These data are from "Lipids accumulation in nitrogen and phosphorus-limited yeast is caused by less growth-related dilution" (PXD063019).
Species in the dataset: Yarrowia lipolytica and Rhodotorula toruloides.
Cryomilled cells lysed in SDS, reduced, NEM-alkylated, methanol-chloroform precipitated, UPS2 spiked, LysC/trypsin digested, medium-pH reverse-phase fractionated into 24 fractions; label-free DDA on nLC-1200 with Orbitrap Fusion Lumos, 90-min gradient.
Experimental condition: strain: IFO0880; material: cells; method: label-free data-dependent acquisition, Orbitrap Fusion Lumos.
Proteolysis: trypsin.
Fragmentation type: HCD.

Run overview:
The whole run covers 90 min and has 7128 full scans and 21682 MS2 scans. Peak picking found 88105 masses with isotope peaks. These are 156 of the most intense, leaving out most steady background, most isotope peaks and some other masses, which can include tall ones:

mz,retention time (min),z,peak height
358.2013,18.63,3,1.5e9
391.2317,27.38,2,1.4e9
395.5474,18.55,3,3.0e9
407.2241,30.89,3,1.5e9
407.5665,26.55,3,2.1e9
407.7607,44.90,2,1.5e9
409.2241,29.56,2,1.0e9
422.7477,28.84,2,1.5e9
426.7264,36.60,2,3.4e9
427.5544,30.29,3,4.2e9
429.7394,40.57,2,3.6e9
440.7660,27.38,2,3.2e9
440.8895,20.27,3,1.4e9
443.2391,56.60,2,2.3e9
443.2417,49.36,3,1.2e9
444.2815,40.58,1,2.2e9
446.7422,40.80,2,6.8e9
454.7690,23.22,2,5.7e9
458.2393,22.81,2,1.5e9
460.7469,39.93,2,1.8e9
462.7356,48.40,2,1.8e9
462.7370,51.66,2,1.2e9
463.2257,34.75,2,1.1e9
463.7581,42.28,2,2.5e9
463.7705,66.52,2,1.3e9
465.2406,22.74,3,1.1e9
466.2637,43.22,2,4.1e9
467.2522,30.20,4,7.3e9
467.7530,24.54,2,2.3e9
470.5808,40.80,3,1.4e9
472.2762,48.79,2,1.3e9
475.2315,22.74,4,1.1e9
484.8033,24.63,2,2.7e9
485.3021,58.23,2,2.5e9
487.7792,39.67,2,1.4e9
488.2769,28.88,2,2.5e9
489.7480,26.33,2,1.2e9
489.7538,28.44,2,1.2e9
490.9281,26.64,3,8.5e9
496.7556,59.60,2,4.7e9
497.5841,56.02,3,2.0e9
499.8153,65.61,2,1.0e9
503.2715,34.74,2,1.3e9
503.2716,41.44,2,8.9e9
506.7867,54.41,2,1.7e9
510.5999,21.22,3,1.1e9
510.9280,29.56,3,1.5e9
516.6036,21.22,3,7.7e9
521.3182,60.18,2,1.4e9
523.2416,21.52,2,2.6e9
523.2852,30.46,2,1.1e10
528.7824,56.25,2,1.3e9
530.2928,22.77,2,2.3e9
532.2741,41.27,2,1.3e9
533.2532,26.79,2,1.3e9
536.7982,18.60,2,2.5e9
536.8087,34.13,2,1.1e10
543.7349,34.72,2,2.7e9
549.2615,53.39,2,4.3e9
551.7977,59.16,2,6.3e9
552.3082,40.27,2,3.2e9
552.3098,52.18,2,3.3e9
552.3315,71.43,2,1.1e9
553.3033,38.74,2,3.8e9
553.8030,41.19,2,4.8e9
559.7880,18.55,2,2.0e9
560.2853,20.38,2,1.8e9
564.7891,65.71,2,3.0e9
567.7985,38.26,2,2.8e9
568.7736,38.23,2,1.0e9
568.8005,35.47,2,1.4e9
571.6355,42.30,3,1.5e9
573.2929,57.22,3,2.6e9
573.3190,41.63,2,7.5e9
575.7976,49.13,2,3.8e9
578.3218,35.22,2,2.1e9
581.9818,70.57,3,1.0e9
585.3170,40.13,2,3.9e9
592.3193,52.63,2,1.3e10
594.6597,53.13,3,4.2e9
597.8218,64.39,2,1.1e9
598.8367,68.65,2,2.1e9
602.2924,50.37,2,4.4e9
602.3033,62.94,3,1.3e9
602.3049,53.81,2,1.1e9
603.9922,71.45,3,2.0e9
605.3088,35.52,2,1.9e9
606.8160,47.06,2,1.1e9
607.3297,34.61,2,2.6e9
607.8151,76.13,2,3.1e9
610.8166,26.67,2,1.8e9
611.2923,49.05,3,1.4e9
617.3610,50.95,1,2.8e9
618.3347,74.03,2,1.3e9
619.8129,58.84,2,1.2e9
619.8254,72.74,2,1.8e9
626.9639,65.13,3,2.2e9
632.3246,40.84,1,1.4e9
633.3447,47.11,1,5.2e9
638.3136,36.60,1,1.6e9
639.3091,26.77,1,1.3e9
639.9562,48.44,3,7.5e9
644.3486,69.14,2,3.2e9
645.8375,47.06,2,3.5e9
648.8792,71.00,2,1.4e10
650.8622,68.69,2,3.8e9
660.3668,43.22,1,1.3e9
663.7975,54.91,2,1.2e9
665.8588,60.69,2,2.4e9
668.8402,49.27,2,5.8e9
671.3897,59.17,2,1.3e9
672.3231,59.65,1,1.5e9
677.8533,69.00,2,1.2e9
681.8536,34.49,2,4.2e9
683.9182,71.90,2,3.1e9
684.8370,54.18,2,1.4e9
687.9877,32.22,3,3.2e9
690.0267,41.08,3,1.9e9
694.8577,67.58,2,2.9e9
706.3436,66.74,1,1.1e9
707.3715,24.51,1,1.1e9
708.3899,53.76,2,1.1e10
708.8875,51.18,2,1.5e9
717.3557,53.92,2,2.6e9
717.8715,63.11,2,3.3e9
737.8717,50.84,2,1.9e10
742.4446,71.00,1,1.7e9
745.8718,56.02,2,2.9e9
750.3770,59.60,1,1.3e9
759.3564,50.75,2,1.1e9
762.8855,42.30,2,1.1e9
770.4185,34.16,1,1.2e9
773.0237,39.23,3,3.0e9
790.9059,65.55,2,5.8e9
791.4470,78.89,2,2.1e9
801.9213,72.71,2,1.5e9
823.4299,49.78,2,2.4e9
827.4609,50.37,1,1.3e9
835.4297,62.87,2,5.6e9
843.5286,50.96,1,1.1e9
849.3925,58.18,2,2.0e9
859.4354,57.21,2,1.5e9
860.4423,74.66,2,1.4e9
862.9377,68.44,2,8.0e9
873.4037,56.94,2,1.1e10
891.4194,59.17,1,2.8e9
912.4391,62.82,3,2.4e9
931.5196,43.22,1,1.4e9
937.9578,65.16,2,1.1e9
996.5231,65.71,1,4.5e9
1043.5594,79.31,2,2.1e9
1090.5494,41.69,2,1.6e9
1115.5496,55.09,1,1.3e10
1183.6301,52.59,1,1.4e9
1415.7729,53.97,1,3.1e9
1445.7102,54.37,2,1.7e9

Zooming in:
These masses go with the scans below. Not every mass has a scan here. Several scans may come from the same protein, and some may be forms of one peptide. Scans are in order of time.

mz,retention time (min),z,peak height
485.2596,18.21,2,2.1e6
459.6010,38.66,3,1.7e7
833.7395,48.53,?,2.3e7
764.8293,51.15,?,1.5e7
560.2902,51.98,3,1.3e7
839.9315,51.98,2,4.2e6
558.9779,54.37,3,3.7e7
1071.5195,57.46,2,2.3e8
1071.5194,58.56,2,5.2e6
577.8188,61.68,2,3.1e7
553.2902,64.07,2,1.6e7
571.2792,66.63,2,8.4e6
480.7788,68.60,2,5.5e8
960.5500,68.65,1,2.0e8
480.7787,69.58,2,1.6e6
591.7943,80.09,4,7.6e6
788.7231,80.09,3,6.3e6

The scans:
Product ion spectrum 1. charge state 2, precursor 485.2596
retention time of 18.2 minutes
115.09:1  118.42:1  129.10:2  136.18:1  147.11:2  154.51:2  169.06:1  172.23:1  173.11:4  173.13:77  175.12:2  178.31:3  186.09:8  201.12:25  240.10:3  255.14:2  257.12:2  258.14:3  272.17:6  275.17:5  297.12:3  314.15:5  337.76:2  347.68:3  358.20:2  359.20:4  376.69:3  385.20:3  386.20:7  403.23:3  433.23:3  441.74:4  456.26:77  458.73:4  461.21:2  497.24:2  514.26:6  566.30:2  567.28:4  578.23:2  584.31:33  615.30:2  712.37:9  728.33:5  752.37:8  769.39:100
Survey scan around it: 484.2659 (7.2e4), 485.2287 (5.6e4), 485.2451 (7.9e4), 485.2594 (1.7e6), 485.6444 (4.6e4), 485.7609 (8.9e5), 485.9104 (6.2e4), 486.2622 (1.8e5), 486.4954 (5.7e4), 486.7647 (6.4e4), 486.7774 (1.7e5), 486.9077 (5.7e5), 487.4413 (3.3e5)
Fragment ions: 173.13 = a2, 175.12 = y1, 186.09 = internal GQ, 201.12 = b2, 255.14 = y2-NH3, 257.12 = internal QQ, 258.14 = b3, 272.17 = y2, 314.15 = internal GQQ, 347.68 = y6-H2O²⁺, 359.20 = y3, 376.69 = y7-NH3²⁺, 385.20 = y7²⁺, 386.20 = b4, 433.23 = y8-NH3²⁺, 441.74 = y8²⁺, 456.26 = y4, 497.24 = b5-NH3, 514.26 = b5, 566.30 = y5-H2O, 567.28 = y5-NH3, 584.31 = y5, 712.37 = y6, 752.37 = y7-NH3, 769.39 = y7
Potential peptides:
1. SLGQQPSPR, 99%

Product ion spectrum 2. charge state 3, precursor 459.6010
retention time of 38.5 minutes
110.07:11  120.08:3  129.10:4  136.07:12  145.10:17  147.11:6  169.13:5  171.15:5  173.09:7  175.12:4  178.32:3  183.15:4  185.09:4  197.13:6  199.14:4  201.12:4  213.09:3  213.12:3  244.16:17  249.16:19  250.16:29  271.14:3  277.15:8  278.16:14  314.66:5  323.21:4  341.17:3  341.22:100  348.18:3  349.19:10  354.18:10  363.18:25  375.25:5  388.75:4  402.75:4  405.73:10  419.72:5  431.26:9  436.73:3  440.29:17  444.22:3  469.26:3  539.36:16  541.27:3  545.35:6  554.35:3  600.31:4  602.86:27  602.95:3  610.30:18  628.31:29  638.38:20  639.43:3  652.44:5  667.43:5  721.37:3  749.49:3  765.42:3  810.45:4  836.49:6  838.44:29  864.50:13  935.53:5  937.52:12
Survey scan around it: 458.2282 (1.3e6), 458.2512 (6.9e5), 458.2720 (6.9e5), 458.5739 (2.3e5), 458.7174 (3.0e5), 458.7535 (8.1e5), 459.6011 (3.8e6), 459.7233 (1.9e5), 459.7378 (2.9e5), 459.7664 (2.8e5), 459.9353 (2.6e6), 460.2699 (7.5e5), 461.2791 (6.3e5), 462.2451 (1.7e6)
Fragment ions: 129.10 = y1-H2O, 145.10 = a2, 147.11 = y1, 169.13 = internal VP-CO, 171.15 = internal VV-CO, 173.09 = b2, 185.09 = internal PS, 197.13 = internal VP, 199.14 = internal VV, 244.16 = y2, 271.14 = b5²⁺, 314.66 = b6²⁺, 323.21 = y3-H2O, 341.22 = y3, 354.18 = b7-H2O²⁺, 363.18 = b7²⁺, 375.25 = y7²⁺, 419.72 = b8²⁺, 440.29 = y4, 444.22 = b4, 469.26 = b9²⁺, 539.36 = y5, 541.27 = b5, 545.35 = y10²⁺, 600.31 = a6, 602.86 = y11²⁺, 610.30 = b6-H2O, 628.31 = b6, 638.38 = y12²⁺, 652.44 = y6, 749.49 = y7, 810.45 = a8, 838.44 = b8, 937.52 = b9
Potential peptides:
1. TADRPSPIVVPPK, 99%

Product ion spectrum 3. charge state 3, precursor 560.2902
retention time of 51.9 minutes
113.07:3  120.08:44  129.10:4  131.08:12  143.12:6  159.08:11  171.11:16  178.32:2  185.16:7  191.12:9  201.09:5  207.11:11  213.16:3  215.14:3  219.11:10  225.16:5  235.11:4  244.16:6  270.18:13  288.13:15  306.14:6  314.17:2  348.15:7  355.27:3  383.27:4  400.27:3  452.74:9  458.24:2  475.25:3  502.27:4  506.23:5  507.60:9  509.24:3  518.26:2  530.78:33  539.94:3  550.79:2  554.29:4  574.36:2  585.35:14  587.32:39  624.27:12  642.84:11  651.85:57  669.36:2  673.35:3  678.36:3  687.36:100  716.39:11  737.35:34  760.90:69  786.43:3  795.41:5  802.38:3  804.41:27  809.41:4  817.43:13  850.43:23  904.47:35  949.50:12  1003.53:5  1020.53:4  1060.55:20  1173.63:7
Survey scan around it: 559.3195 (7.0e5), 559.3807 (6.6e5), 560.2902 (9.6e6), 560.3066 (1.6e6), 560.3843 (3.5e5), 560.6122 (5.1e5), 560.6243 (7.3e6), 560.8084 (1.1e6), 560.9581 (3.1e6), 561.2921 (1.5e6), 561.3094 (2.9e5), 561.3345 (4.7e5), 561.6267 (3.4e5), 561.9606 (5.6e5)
Fragment ions: 120.08 = imm F, 129.10 = y1-H2O, 131.08 = a2, 143.12 = internal LG-CO, 159.08 = b2, 171.11 = internal LG, 191.12 = internal FA-CO, 201.09 = internal AE, 207.11 = internal SF-CO, 219.11 = internal FA, 235.11 = internal SF, 244.16 = y2, 270.18 = internal LGV, 288.13 = b3-H2O, 306.14 = b3, 314.17 = internal AEL, 348.15 = internal FAE, 400.27 = y3, 452.74 = y8²⁺, 502.27 = y9²⁺, 506.23 = b5, 507.60 = y14³⁺, 530.78 = y10²⁺, 554.29 = parent-H2O³⁺, 585.35 = y5, 587.32 = y11²⁺, 642.84 = y12-H2O²⁺, 651.85 = y12²⁺, 678.36 = y13-H2O²⁺, 687.36 = y13²⁺, 716.39 = y6, 760.90 = y14²⁺, 795.41 = y15-H2O²⁺, 804.41 = y15²⁺, 817.43 = y7, 904.47 = y8, 1003.53 = y9, 1060.55 = y10, 1173.63 = y11
Potential peptides:
1. ASFAELGVSTMGQRPK, 99%

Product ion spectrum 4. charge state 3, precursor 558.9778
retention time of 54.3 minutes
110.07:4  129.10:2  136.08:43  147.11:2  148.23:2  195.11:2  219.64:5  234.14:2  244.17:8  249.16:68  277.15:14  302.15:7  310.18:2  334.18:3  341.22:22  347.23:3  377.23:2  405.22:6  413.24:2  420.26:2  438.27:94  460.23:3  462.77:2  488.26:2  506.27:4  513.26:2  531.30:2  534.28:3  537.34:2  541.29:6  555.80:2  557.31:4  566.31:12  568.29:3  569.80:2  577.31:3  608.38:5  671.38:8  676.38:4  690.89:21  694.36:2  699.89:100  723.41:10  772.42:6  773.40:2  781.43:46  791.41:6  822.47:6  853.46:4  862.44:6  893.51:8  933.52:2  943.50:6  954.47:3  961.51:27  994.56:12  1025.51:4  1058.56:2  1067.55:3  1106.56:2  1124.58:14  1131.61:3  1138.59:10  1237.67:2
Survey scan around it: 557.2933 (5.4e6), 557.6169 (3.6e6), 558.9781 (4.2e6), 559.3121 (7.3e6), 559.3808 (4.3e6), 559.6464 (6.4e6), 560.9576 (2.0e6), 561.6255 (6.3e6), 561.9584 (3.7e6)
Fragment ions: 110.07 = imm H, 129.10 = y1-H2O, 136.08 = imm Y, 147.11 = y1, 195.11 = internal PP, 219.64 = y4²⁺, 244.17 = y2, 249.16 = a2, 277.15 = b2, 334.18 = b3, 341.22 = y3, 405.22 = internal GPLH, 420.26 = y4-H2O, 438.27 = y4, 534.28 = b10²⁺, 537.34 = y5, 557.31 = y11-H2O²⁺, 566.31 = y11²⁺, 569.80 = b11²⁺, 608.38 = y6, 671.38 = y13²⁺, 690.89 = y14-H2O²⁺, 699.89 = y14²⁺, 723.41 = y7, 772.42 = y15-H2O²⁺, 781.43 = y15²⁺, 822.47 = y8, 853.46 = b8, 893.51 = y9, 994.56 = y10, 1067.55 = b10, 1131.61 = y11, 1138.59 = b11, 1237.67 = b12
Potential peptides:
1. LYGPLHTAVDAVPPPK, 99%

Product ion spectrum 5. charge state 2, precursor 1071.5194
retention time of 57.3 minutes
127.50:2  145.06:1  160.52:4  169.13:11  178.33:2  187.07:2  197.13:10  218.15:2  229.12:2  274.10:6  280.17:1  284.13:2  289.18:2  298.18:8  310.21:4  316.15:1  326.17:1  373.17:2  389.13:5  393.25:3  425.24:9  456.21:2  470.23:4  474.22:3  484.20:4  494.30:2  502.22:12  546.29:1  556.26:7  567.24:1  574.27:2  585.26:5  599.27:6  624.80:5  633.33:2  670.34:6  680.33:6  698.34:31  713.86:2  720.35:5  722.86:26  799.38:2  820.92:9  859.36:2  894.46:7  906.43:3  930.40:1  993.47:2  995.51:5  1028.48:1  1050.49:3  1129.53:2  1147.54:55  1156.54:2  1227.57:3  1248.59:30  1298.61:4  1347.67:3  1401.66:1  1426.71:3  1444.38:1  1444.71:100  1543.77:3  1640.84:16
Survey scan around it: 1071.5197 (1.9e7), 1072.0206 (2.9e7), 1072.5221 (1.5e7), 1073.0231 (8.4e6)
Fragment ions: 145.06 = internal SG, 169.13 = internal PV-CO, 187.07 = internal GE, 197.13 = internal PV, 218.15 = y2, 229.12 = b2, 274.10 = internal SGE, 280.17 = internal PVT-H2O, 284.13 = internal GEP, 289.18 = y3, 298.18 = internal PVT, 316.15 = b3, 326.17 = internal EPV, 373.17 = b4, 389.13 = internal DSGE, 393.25 = internal PVPV, 474.22 = a5, 484.20 = b5-H2O, 494.30 = internal PVPVT, 502.22 = b5, 546.29 = y5, 574.27 = y11²⁺, 599.27 = b6, 624.80 = y12²⁺, 633.33 = y6, 670.34 = a7, 680.33 = b7-H2O, 698.34 = b7, 713.86 = y14-H2O²⁺, 720.35 = y7, 722.86 = y14²⁺, 820.92 = y16²⁺, 894.46 = b9, 906.43 = y8, 993.47 = y9, 995.51 = b10, 1050.49 = y10, 1129.53 = y11-H2O, 1147.54 = y11, 1248.59 = y12, 1347.67 = y13, 1426.71 = y14-H2O, 1444.71 = y14, 1543.77 = y15, 1640.84 = y16
Potential peptides:
1. LDSGEPVPVTPGSWSSEQAAK, 99%

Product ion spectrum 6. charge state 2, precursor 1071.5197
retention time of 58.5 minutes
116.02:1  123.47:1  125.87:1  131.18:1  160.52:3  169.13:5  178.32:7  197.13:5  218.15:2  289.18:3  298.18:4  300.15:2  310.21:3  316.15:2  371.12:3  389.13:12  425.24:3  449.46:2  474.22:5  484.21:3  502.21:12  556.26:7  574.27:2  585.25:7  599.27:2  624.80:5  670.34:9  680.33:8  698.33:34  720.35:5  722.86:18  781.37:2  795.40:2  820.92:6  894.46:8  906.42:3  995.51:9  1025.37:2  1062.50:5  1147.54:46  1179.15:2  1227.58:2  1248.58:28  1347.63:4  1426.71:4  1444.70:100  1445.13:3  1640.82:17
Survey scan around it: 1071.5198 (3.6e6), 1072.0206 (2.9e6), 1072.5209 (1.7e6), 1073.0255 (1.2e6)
Same precursor as scan 5. The peaks in common include that scan's y7, y11, y12, y12²⁺, y14, y14²⁺, y16 and y16²⁺.
Fragment ions: 169.13 = internal PV-CO, 197.13 = internal PV, 218.15 = y2, 289.18 = y3, 298.18 = internal PVT, 316.15 = b3, 389.13 = internal DSGE, 474.22 = a5, 484.21 = b5-H2O, 502.21 = b5, 599.27 = b6, 624.80 = y12²⁺, 670.34 = a7, 680.33 = b7-H2O, 698.33 = b7, 720.35 = y7, 722.86 = y14²⁺, 820.92 = y16²⁺, 894.46 = b9, 995.51 = b10, 1147.54 = y11, 1248.58 = y12, 1444.70 = y14, 1640.82 = y16
Potential peptides:
1. LDSGEPVPVTPGSWSSEQAAK, 99%

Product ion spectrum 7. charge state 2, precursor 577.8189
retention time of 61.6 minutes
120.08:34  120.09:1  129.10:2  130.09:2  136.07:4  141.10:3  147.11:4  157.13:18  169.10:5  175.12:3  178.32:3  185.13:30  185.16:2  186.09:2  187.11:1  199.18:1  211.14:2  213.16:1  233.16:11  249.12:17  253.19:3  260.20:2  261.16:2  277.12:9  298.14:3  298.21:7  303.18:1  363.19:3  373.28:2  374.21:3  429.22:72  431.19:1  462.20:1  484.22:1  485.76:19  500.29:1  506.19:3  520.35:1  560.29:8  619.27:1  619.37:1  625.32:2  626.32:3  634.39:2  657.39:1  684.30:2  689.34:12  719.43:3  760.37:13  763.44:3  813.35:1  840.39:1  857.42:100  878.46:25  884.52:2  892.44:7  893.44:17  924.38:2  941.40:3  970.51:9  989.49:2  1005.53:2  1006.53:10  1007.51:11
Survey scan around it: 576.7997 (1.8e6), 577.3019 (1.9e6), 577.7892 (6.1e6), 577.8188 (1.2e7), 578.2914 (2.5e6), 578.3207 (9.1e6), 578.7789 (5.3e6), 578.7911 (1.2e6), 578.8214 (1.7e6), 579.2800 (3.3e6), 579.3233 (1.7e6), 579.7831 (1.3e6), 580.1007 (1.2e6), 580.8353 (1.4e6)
Fragment ions: 141.10 = internal PA-CO, 157.13 = a2, 169.10 = internal PA, 175.12 = y1, 185.13 = b2, 211.14 = internal LP, 298.14 = internal PAE, 298.21 = b3, 303.18 = y2, 374.21 = y3, 429.22 = y7²⁺, 484.22 = internal PAEW, 485.76 = y8²⁺, 560.29 = y4, 689.34 = y5, 760.37 = y6, 840.39 = y7-NH3, 857.42 = y7, 970.51 = y8
Potential peptides:
1. ALLPAEWAQR, 99%

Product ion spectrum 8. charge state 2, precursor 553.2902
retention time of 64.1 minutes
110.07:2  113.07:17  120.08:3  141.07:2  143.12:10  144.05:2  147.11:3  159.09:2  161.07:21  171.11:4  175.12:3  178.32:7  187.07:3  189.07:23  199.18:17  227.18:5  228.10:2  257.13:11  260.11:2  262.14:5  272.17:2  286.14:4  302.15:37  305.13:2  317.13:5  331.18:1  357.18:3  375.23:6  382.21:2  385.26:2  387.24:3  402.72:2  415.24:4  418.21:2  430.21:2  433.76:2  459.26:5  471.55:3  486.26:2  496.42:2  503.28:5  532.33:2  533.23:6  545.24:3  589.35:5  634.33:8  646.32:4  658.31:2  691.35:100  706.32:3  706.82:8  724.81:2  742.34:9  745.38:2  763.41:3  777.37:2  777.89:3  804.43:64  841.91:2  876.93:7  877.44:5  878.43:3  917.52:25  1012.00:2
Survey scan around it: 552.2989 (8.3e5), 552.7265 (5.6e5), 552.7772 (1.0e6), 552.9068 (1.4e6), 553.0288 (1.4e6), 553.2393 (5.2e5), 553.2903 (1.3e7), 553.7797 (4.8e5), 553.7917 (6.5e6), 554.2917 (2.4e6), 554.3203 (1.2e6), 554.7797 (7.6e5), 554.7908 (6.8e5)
Fragment ions: 143.12 = internal IG-CO, 147.11 = y1, 161.07 = a2, 171.11 = internal IG, 189.07 = b2, 199.18 = internal LI-CO, 227.18 = internal LI, 260.11 = internal MQ, 262.14 = y2, 302.15 = b3, 317.13 = internal GMQ, 357.18 = internal QLD, 375.23 = y3, 387.24 = a4, 402.72 = y7²⁺, 415.24 = b4, 430.21 = internal IGMQ, 459.26 = y8²⁺, 486.26 = y4-NH3, 503.28 = y4, 634.33 = y5, 691.35 = y6, 804.43 = y7, 917.52 = y8
Potential peptides:
1. GMLIGMQLDK, 99%

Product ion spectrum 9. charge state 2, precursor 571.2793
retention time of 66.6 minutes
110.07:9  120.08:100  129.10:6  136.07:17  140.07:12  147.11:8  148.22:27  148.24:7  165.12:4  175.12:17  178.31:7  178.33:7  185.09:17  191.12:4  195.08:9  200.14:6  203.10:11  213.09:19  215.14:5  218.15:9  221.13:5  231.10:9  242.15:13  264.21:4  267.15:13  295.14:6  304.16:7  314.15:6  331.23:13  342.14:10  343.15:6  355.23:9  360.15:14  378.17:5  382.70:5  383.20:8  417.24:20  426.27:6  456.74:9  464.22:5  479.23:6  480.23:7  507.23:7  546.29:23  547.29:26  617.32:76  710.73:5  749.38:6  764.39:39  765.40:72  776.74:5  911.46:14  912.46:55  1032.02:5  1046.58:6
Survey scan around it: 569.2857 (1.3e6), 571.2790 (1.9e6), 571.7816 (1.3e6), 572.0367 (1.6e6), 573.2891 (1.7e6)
Fragment ions: 120.08 = imm F, 175.12 = y1, 203.10 = a2, 213.09 = b2-H2O, 231.10 = b2, 267.15 = internal FF-CO, 295.14 = internal FF, 304.16 = y2, 360.15 = b3-H2O, 378.17 = b3, 382.70 = y6²⁺, 417.24 = y3, 507.23 = b4-H2O, 546.29 = y4, 617.32 = y5, 764.39 = y6, 911.46 = y7
Potential peptides:
1. ETFFAELER, 99%

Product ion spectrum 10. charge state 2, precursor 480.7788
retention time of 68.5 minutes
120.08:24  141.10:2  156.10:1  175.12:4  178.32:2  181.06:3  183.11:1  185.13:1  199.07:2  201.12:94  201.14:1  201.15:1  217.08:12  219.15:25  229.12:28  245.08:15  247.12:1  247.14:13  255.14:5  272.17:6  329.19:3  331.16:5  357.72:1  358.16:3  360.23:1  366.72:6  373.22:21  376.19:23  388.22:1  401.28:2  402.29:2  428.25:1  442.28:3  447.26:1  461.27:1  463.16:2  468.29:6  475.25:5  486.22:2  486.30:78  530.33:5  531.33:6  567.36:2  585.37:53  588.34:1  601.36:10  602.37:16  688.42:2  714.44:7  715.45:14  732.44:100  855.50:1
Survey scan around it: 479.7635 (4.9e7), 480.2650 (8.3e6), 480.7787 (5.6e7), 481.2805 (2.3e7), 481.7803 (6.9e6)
Fragment ions: 120.08 = imm F, 175.12 = y1, 201.12 = a2, 219.15 = internal FV-CO, 229.12 = b2, 247.14 = internal FV, 255.14 = y2-NH3, 272.17 = y2, 357.72 = y6-H2O²⁺, 360.23 = internal IFV, 366.72 = y6²⁺, 373.22 = y3, 376.19 = b3, 447.26 = a4, 468.29 = y4-H2O, 475.25 = b4, 486.30 = y4, 567.36 = y5-H2O, 585.37 = y5, 588.34 = b5, 732.44 = y6
Potential peptides:
1. DIFVLTPR, 99%

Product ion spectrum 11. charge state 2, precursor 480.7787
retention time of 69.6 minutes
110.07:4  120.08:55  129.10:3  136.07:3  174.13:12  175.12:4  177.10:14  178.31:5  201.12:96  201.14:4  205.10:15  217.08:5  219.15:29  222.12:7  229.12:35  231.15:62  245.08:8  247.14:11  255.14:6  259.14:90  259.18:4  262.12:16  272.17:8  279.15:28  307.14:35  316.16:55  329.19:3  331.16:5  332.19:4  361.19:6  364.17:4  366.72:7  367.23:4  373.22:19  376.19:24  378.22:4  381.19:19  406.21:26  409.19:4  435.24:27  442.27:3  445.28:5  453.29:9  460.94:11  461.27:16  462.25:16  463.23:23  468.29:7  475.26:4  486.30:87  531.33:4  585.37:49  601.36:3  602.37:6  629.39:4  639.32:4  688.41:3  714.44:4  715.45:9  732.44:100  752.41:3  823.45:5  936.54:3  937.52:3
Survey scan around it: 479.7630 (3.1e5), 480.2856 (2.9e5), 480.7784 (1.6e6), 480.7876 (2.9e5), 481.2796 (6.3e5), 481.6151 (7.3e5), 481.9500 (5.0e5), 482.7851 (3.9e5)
The same precursor as scan 10. The peaks in common include that scan's b4, y1, y2, y3, y4, y5, y6 and y6²⁺.
Fragment ions: 120.08 = imm F, 175.12 = y1, 201.12 = a2, 219.15 = internal FV-CO, 229.12 = b2, 247.14 = internal FV, 255.14 = y2-NH3, 272.17 = y2, 366.72 = y6²⁺, 373.22 = y3, 376.19 = b3, 461.27 = internal FVLT, 468.29 = y4-H2O, 475.26 = b4, 486.30 = y4, 585.37 = y5, 732.44 = y6
Potential peptides:
1. DIFVLTPR, 99%

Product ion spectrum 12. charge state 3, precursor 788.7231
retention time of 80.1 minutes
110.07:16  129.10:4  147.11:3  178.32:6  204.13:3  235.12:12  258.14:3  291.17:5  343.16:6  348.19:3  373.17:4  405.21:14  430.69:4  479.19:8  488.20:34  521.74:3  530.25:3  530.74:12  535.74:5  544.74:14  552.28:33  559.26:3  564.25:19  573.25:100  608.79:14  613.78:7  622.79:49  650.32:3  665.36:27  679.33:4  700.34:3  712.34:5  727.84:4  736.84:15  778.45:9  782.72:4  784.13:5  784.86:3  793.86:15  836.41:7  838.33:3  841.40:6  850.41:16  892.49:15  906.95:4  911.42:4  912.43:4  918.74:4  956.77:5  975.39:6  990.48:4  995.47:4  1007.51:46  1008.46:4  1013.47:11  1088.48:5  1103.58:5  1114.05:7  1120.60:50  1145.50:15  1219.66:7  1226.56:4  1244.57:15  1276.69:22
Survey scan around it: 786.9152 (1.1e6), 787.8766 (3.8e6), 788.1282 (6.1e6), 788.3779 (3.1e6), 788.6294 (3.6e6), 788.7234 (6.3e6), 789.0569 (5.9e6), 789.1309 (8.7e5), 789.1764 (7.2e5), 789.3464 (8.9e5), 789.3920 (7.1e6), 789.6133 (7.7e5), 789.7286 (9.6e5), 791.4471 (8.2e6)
Fragment ions: 110.07 = imm H, 129.10 = y1-H2O, 147.11 = y1, 204.13 = y2, 235.12 = b2, 291.17 = y3, 343.16 = internal IDN, 348.19 = y4, 373.17 = b7²⁺, 405.21 = y5, 430.69 = b8²⁺, 479.19 = b9-H2O²⁺, 488.20 = b9²⁺, 530.25 = b5, 535.74 = b10-H2O²⁺, 544.74 = b10²⁺, 552.28 = y6, 564.25 = b11-H2O²⁺, 573.25 = b11²⁺, 613.78 = b12-H2O²⁺, 622.79 = b12²⁺, 665.36 = y7, 679.33 = b13²⁺, 727.84 = b14-H2O²⁺, 736.84 = b14²⁺, 778.45 = y8, 782.72 = parent-H2O³⁺, 784.86 = b15-H2O²⁺, 793.86 = b15²⁺, 841.40 = b16-H2O²⁺, 850.41 = b16²⁺, 892.49 = y9, 906.95 = b17²⁺, 975.39 = b9, 990.48 = y10-NH3, 1007.51 = y10, 1088.48 = b10, 1103.58 = y11-NH3, 1114.05 = y22²⁺, 1120.60 = y11, 1145.50 = b11, 1219.66 = y12, 1226.56 = b12-H2O, 1244.57 = b12, 1276.69 = y13
Potential peptides:
1. HPTGHQSDDLGVIDNLIFGGSGK, 99%

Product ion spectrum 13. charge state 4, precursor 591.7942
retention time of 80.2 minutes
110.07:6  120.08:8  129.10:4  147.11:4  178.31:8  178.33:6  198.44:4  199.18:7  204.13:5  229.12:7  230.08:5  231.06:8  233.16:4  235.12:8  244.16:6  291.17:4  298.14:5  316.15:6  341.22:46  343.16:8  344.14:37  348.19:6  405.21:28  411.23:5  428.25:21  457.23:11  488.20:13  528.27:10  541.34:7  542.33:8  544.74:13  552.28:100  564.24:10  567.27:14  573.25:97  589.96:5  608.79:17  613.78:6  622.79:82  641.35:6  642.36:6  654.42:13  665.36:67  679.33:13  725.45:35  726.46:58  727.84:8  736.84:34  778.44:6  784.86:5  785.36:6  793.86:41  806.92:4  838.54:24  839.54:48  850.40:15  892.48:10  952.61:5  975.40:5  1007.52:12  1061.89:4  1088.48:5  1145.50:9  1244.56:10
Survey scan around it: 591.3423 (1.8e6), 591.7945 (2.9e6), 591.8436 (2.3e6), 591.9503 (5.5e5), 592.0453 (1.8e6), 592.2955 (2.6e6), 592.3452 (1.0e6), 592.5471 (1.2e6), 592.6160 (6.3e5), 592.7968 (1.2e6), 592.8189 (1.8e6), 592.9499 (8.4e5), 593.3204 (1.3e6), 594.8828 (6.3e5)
Same neutral mass as scan 12, in a different charge state and at about the same time. Shared peaks include that scan's y3, y4, y5, y6, y7, y8, y9 and y10.
Fragment ions: 110.07 = imm H, 120.08 = imm F, 129.10 = y1-H2O, 147.11 = y1, 204.13 = y2, 229.12 = internal DL, 230.08 = internal DN, 231.06 = internal DD, 235.12 = b2, 291.17 = y3, 341.22 = internal NLI, 343.16 = internal IDN, 344.14 = internal DDL, 348.19 = y4, 405.21 = y5, 488.20 = b9²⁺, 544.74 = b10²⁺, 552.28 = y6, 564.24 = b11-H2O²⁺, 567.27 = b16³⁺, 573.25 = b11²⁺, 613.78 = b12-H2O²⁺, 622.79 = b12²⁺, 665.36 = y7, 679.33 = b13²⁺, 727.84 = b14-H2O²⁺, 736.84 = b14²⁺, 778.44 = y8, 784.86 = b15-H2O²⁺, 785.36 = b15-H2O²⁺ M+1, 793.86 = b15²⁺, 850.40 = b16²⁺, 892.48 = y9, 975.40 = b9, 1007.52 = y10, 1088.48 = b10, 1145.50 = b11, 1244.56 = b12
Potential peptides:
1. HPTGHQSDDLGVIDNLIFGGSGK, 99%

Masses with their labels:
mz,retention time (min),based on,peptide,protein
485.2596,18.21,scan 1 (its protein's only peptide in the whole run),SLGQQPSPR,BY PROTMAP: gi|472580751|gb|EMS18529.1| myosin regulatory light chain 9 [Rhodosporidium toruloides NP11] gi|647402977|emb|CDR49165.1| RHTO0S23e02058g1_1 [Rhodosporidium toruloides] (A0A0K3CAH7) (rests on one peptide)
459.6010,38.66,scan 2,TADRPSPIVVPPK,Proteophosphoglycan ppg4 (A0A2S9ZX09)
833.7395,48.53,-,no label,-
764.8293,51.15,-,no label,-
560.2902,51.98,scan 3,ASFAELGVSTMGQRPK,FGENESH: predicted gene_2.151 protein (A0A0K3CD60)
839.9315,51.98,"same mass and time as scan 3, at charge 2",ASFAELGVSTMGQRPK,FGENESH: predicted gene_2.151 protein (A0A0K3CD60)
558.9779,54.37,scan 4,LYGPLHTAVDAVPPPK,Proteophosphoglycan ppg4 (A0A2S9ZX09)
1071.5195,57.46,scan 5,LDSGEPVPVTPGSWSSEQAAK,"BY PROTMAP: gi|472584610|gb|EMS22196.1| protein of carbohydrate kinase, FGGY type family [Rhodosporidium toruloides NP11] gi|647399283|emb|CDR43850.1| RHTO0S08e07008g1_1 [Rhodosporidium toruloides] (A0A0K3CEY9)"
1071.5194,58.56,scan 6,LDSGEPVPVTPGSWSSEQAAK,"BY PROTMAP: gi|472584610|gb|EMS22196.1| protein of carbohydrate kinase, FGGY type family [Rhodosporidium toruloides NP11] gi|647399283|emb|CDR43850.1| RHTO0S08e07008g1_1 [Rhodosporidium toruloides] (A0A0K3CEY9)"
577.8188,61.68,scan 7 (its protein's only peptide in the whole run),ALLPAEWAQR,Uncharacterized protein (A0A0K3C6Q1) (rests on one peptide)
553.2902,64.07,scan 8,GMLIGMQLDK,"BY PROTMAP: gi|472584610|gb|EMS22196.1| protein of carbohydrate kinase, FGGY type family [Rhodosporidium toruloides NP11] gi|647399283|emb|CDR43850.1| RHTO0S08e07008g1_1 [Rhodosporidium toruloides] (A0A0K3CEY9)"
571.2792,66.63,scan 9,ETFFAELER,FGENESH: predicted gene_2.151 protein (A0A0K3CD60)
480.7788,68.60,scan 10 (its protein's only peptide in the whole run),DIFVLTPR,BY PROTMAP: gi|472586535|gb|EMS24054.1| PWWP domain contaning protein [Rhodosporidium toruloides NP11] gi|647397938|emb|CDR41385.1| RHTO0S06e01376g1_1 [Rhodosporidium toruloides] (A0A0K3C8S0) (rests on one peptide)
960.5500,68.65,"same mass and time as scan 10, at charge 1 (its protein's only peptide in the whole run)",DIFVLTPR,BY PROTMAP: gi|472586535|gb|EMS24054.1| PWWP domain contaning protein [Rhodosporidium toruloides NP11] gi|647397938|emb|CDR41385.1| RHTO0S06e01376g1_1 [Rhodosporidium toruloides] (A0A0K3C8S0) (rests on one peptide)
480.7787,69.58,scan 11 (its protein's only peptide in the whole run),DIFVLTPR,BY PROTMAP: gi|472586535|gb|EMS24054.1| PWWP domain contaning protein [Rhodosporidium toruloides NP11] gi|647397938|emb|CDR41385.1| RHTO0S06e01376g1_1 [Rhodosporidium toruloides] (A0A0K3C8S0) (rests on one peptide)
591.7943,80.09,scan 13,HPTGHQSDDLGVIDNLIFGGSGK,FGENESH: predicted gene_2.151 protein (A0A0K3CD60)
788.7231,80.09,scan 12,HPTGHQSDDLGVIDNLIFGGSGK,FGENESH: predicted gene_2.151 protein (A0A0K3CD60)

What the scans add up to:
- Scans 2 and 4: 2 peptides of Proteophosphoglycan ppg4 (AAT19DRAFT_11523, A0A2S9ZX09). These scans cover residues 203-218 and 992-1004 of its 1197 residues.
- Scans 3, 9, 12 and 13: 3 peptides of FGENESH: predicted gene_2.151 protein (FGENESH: predicted gene_2.151, A0A0K3CD60). These scans cover residues 188-203, 225-247 and 339-347 of its 927 residues.
- Scans 5, 6 and 8: 2 peptides of BY PROTMAP: gi|472584610|gb|EMS22196.1| protein of carbohydrate kinase, FGGY type family [Rhodosporidium toruloides NP11] gi|647399283|emb|CDR43850.1| RHTO0S08e07008g1_1 [Rhodosporidium toruloides] (FGENESH: predicted gene_5.543, A0A0K3CEY9). These scans cover residues 94-114 and 428-437 of its 600 residues.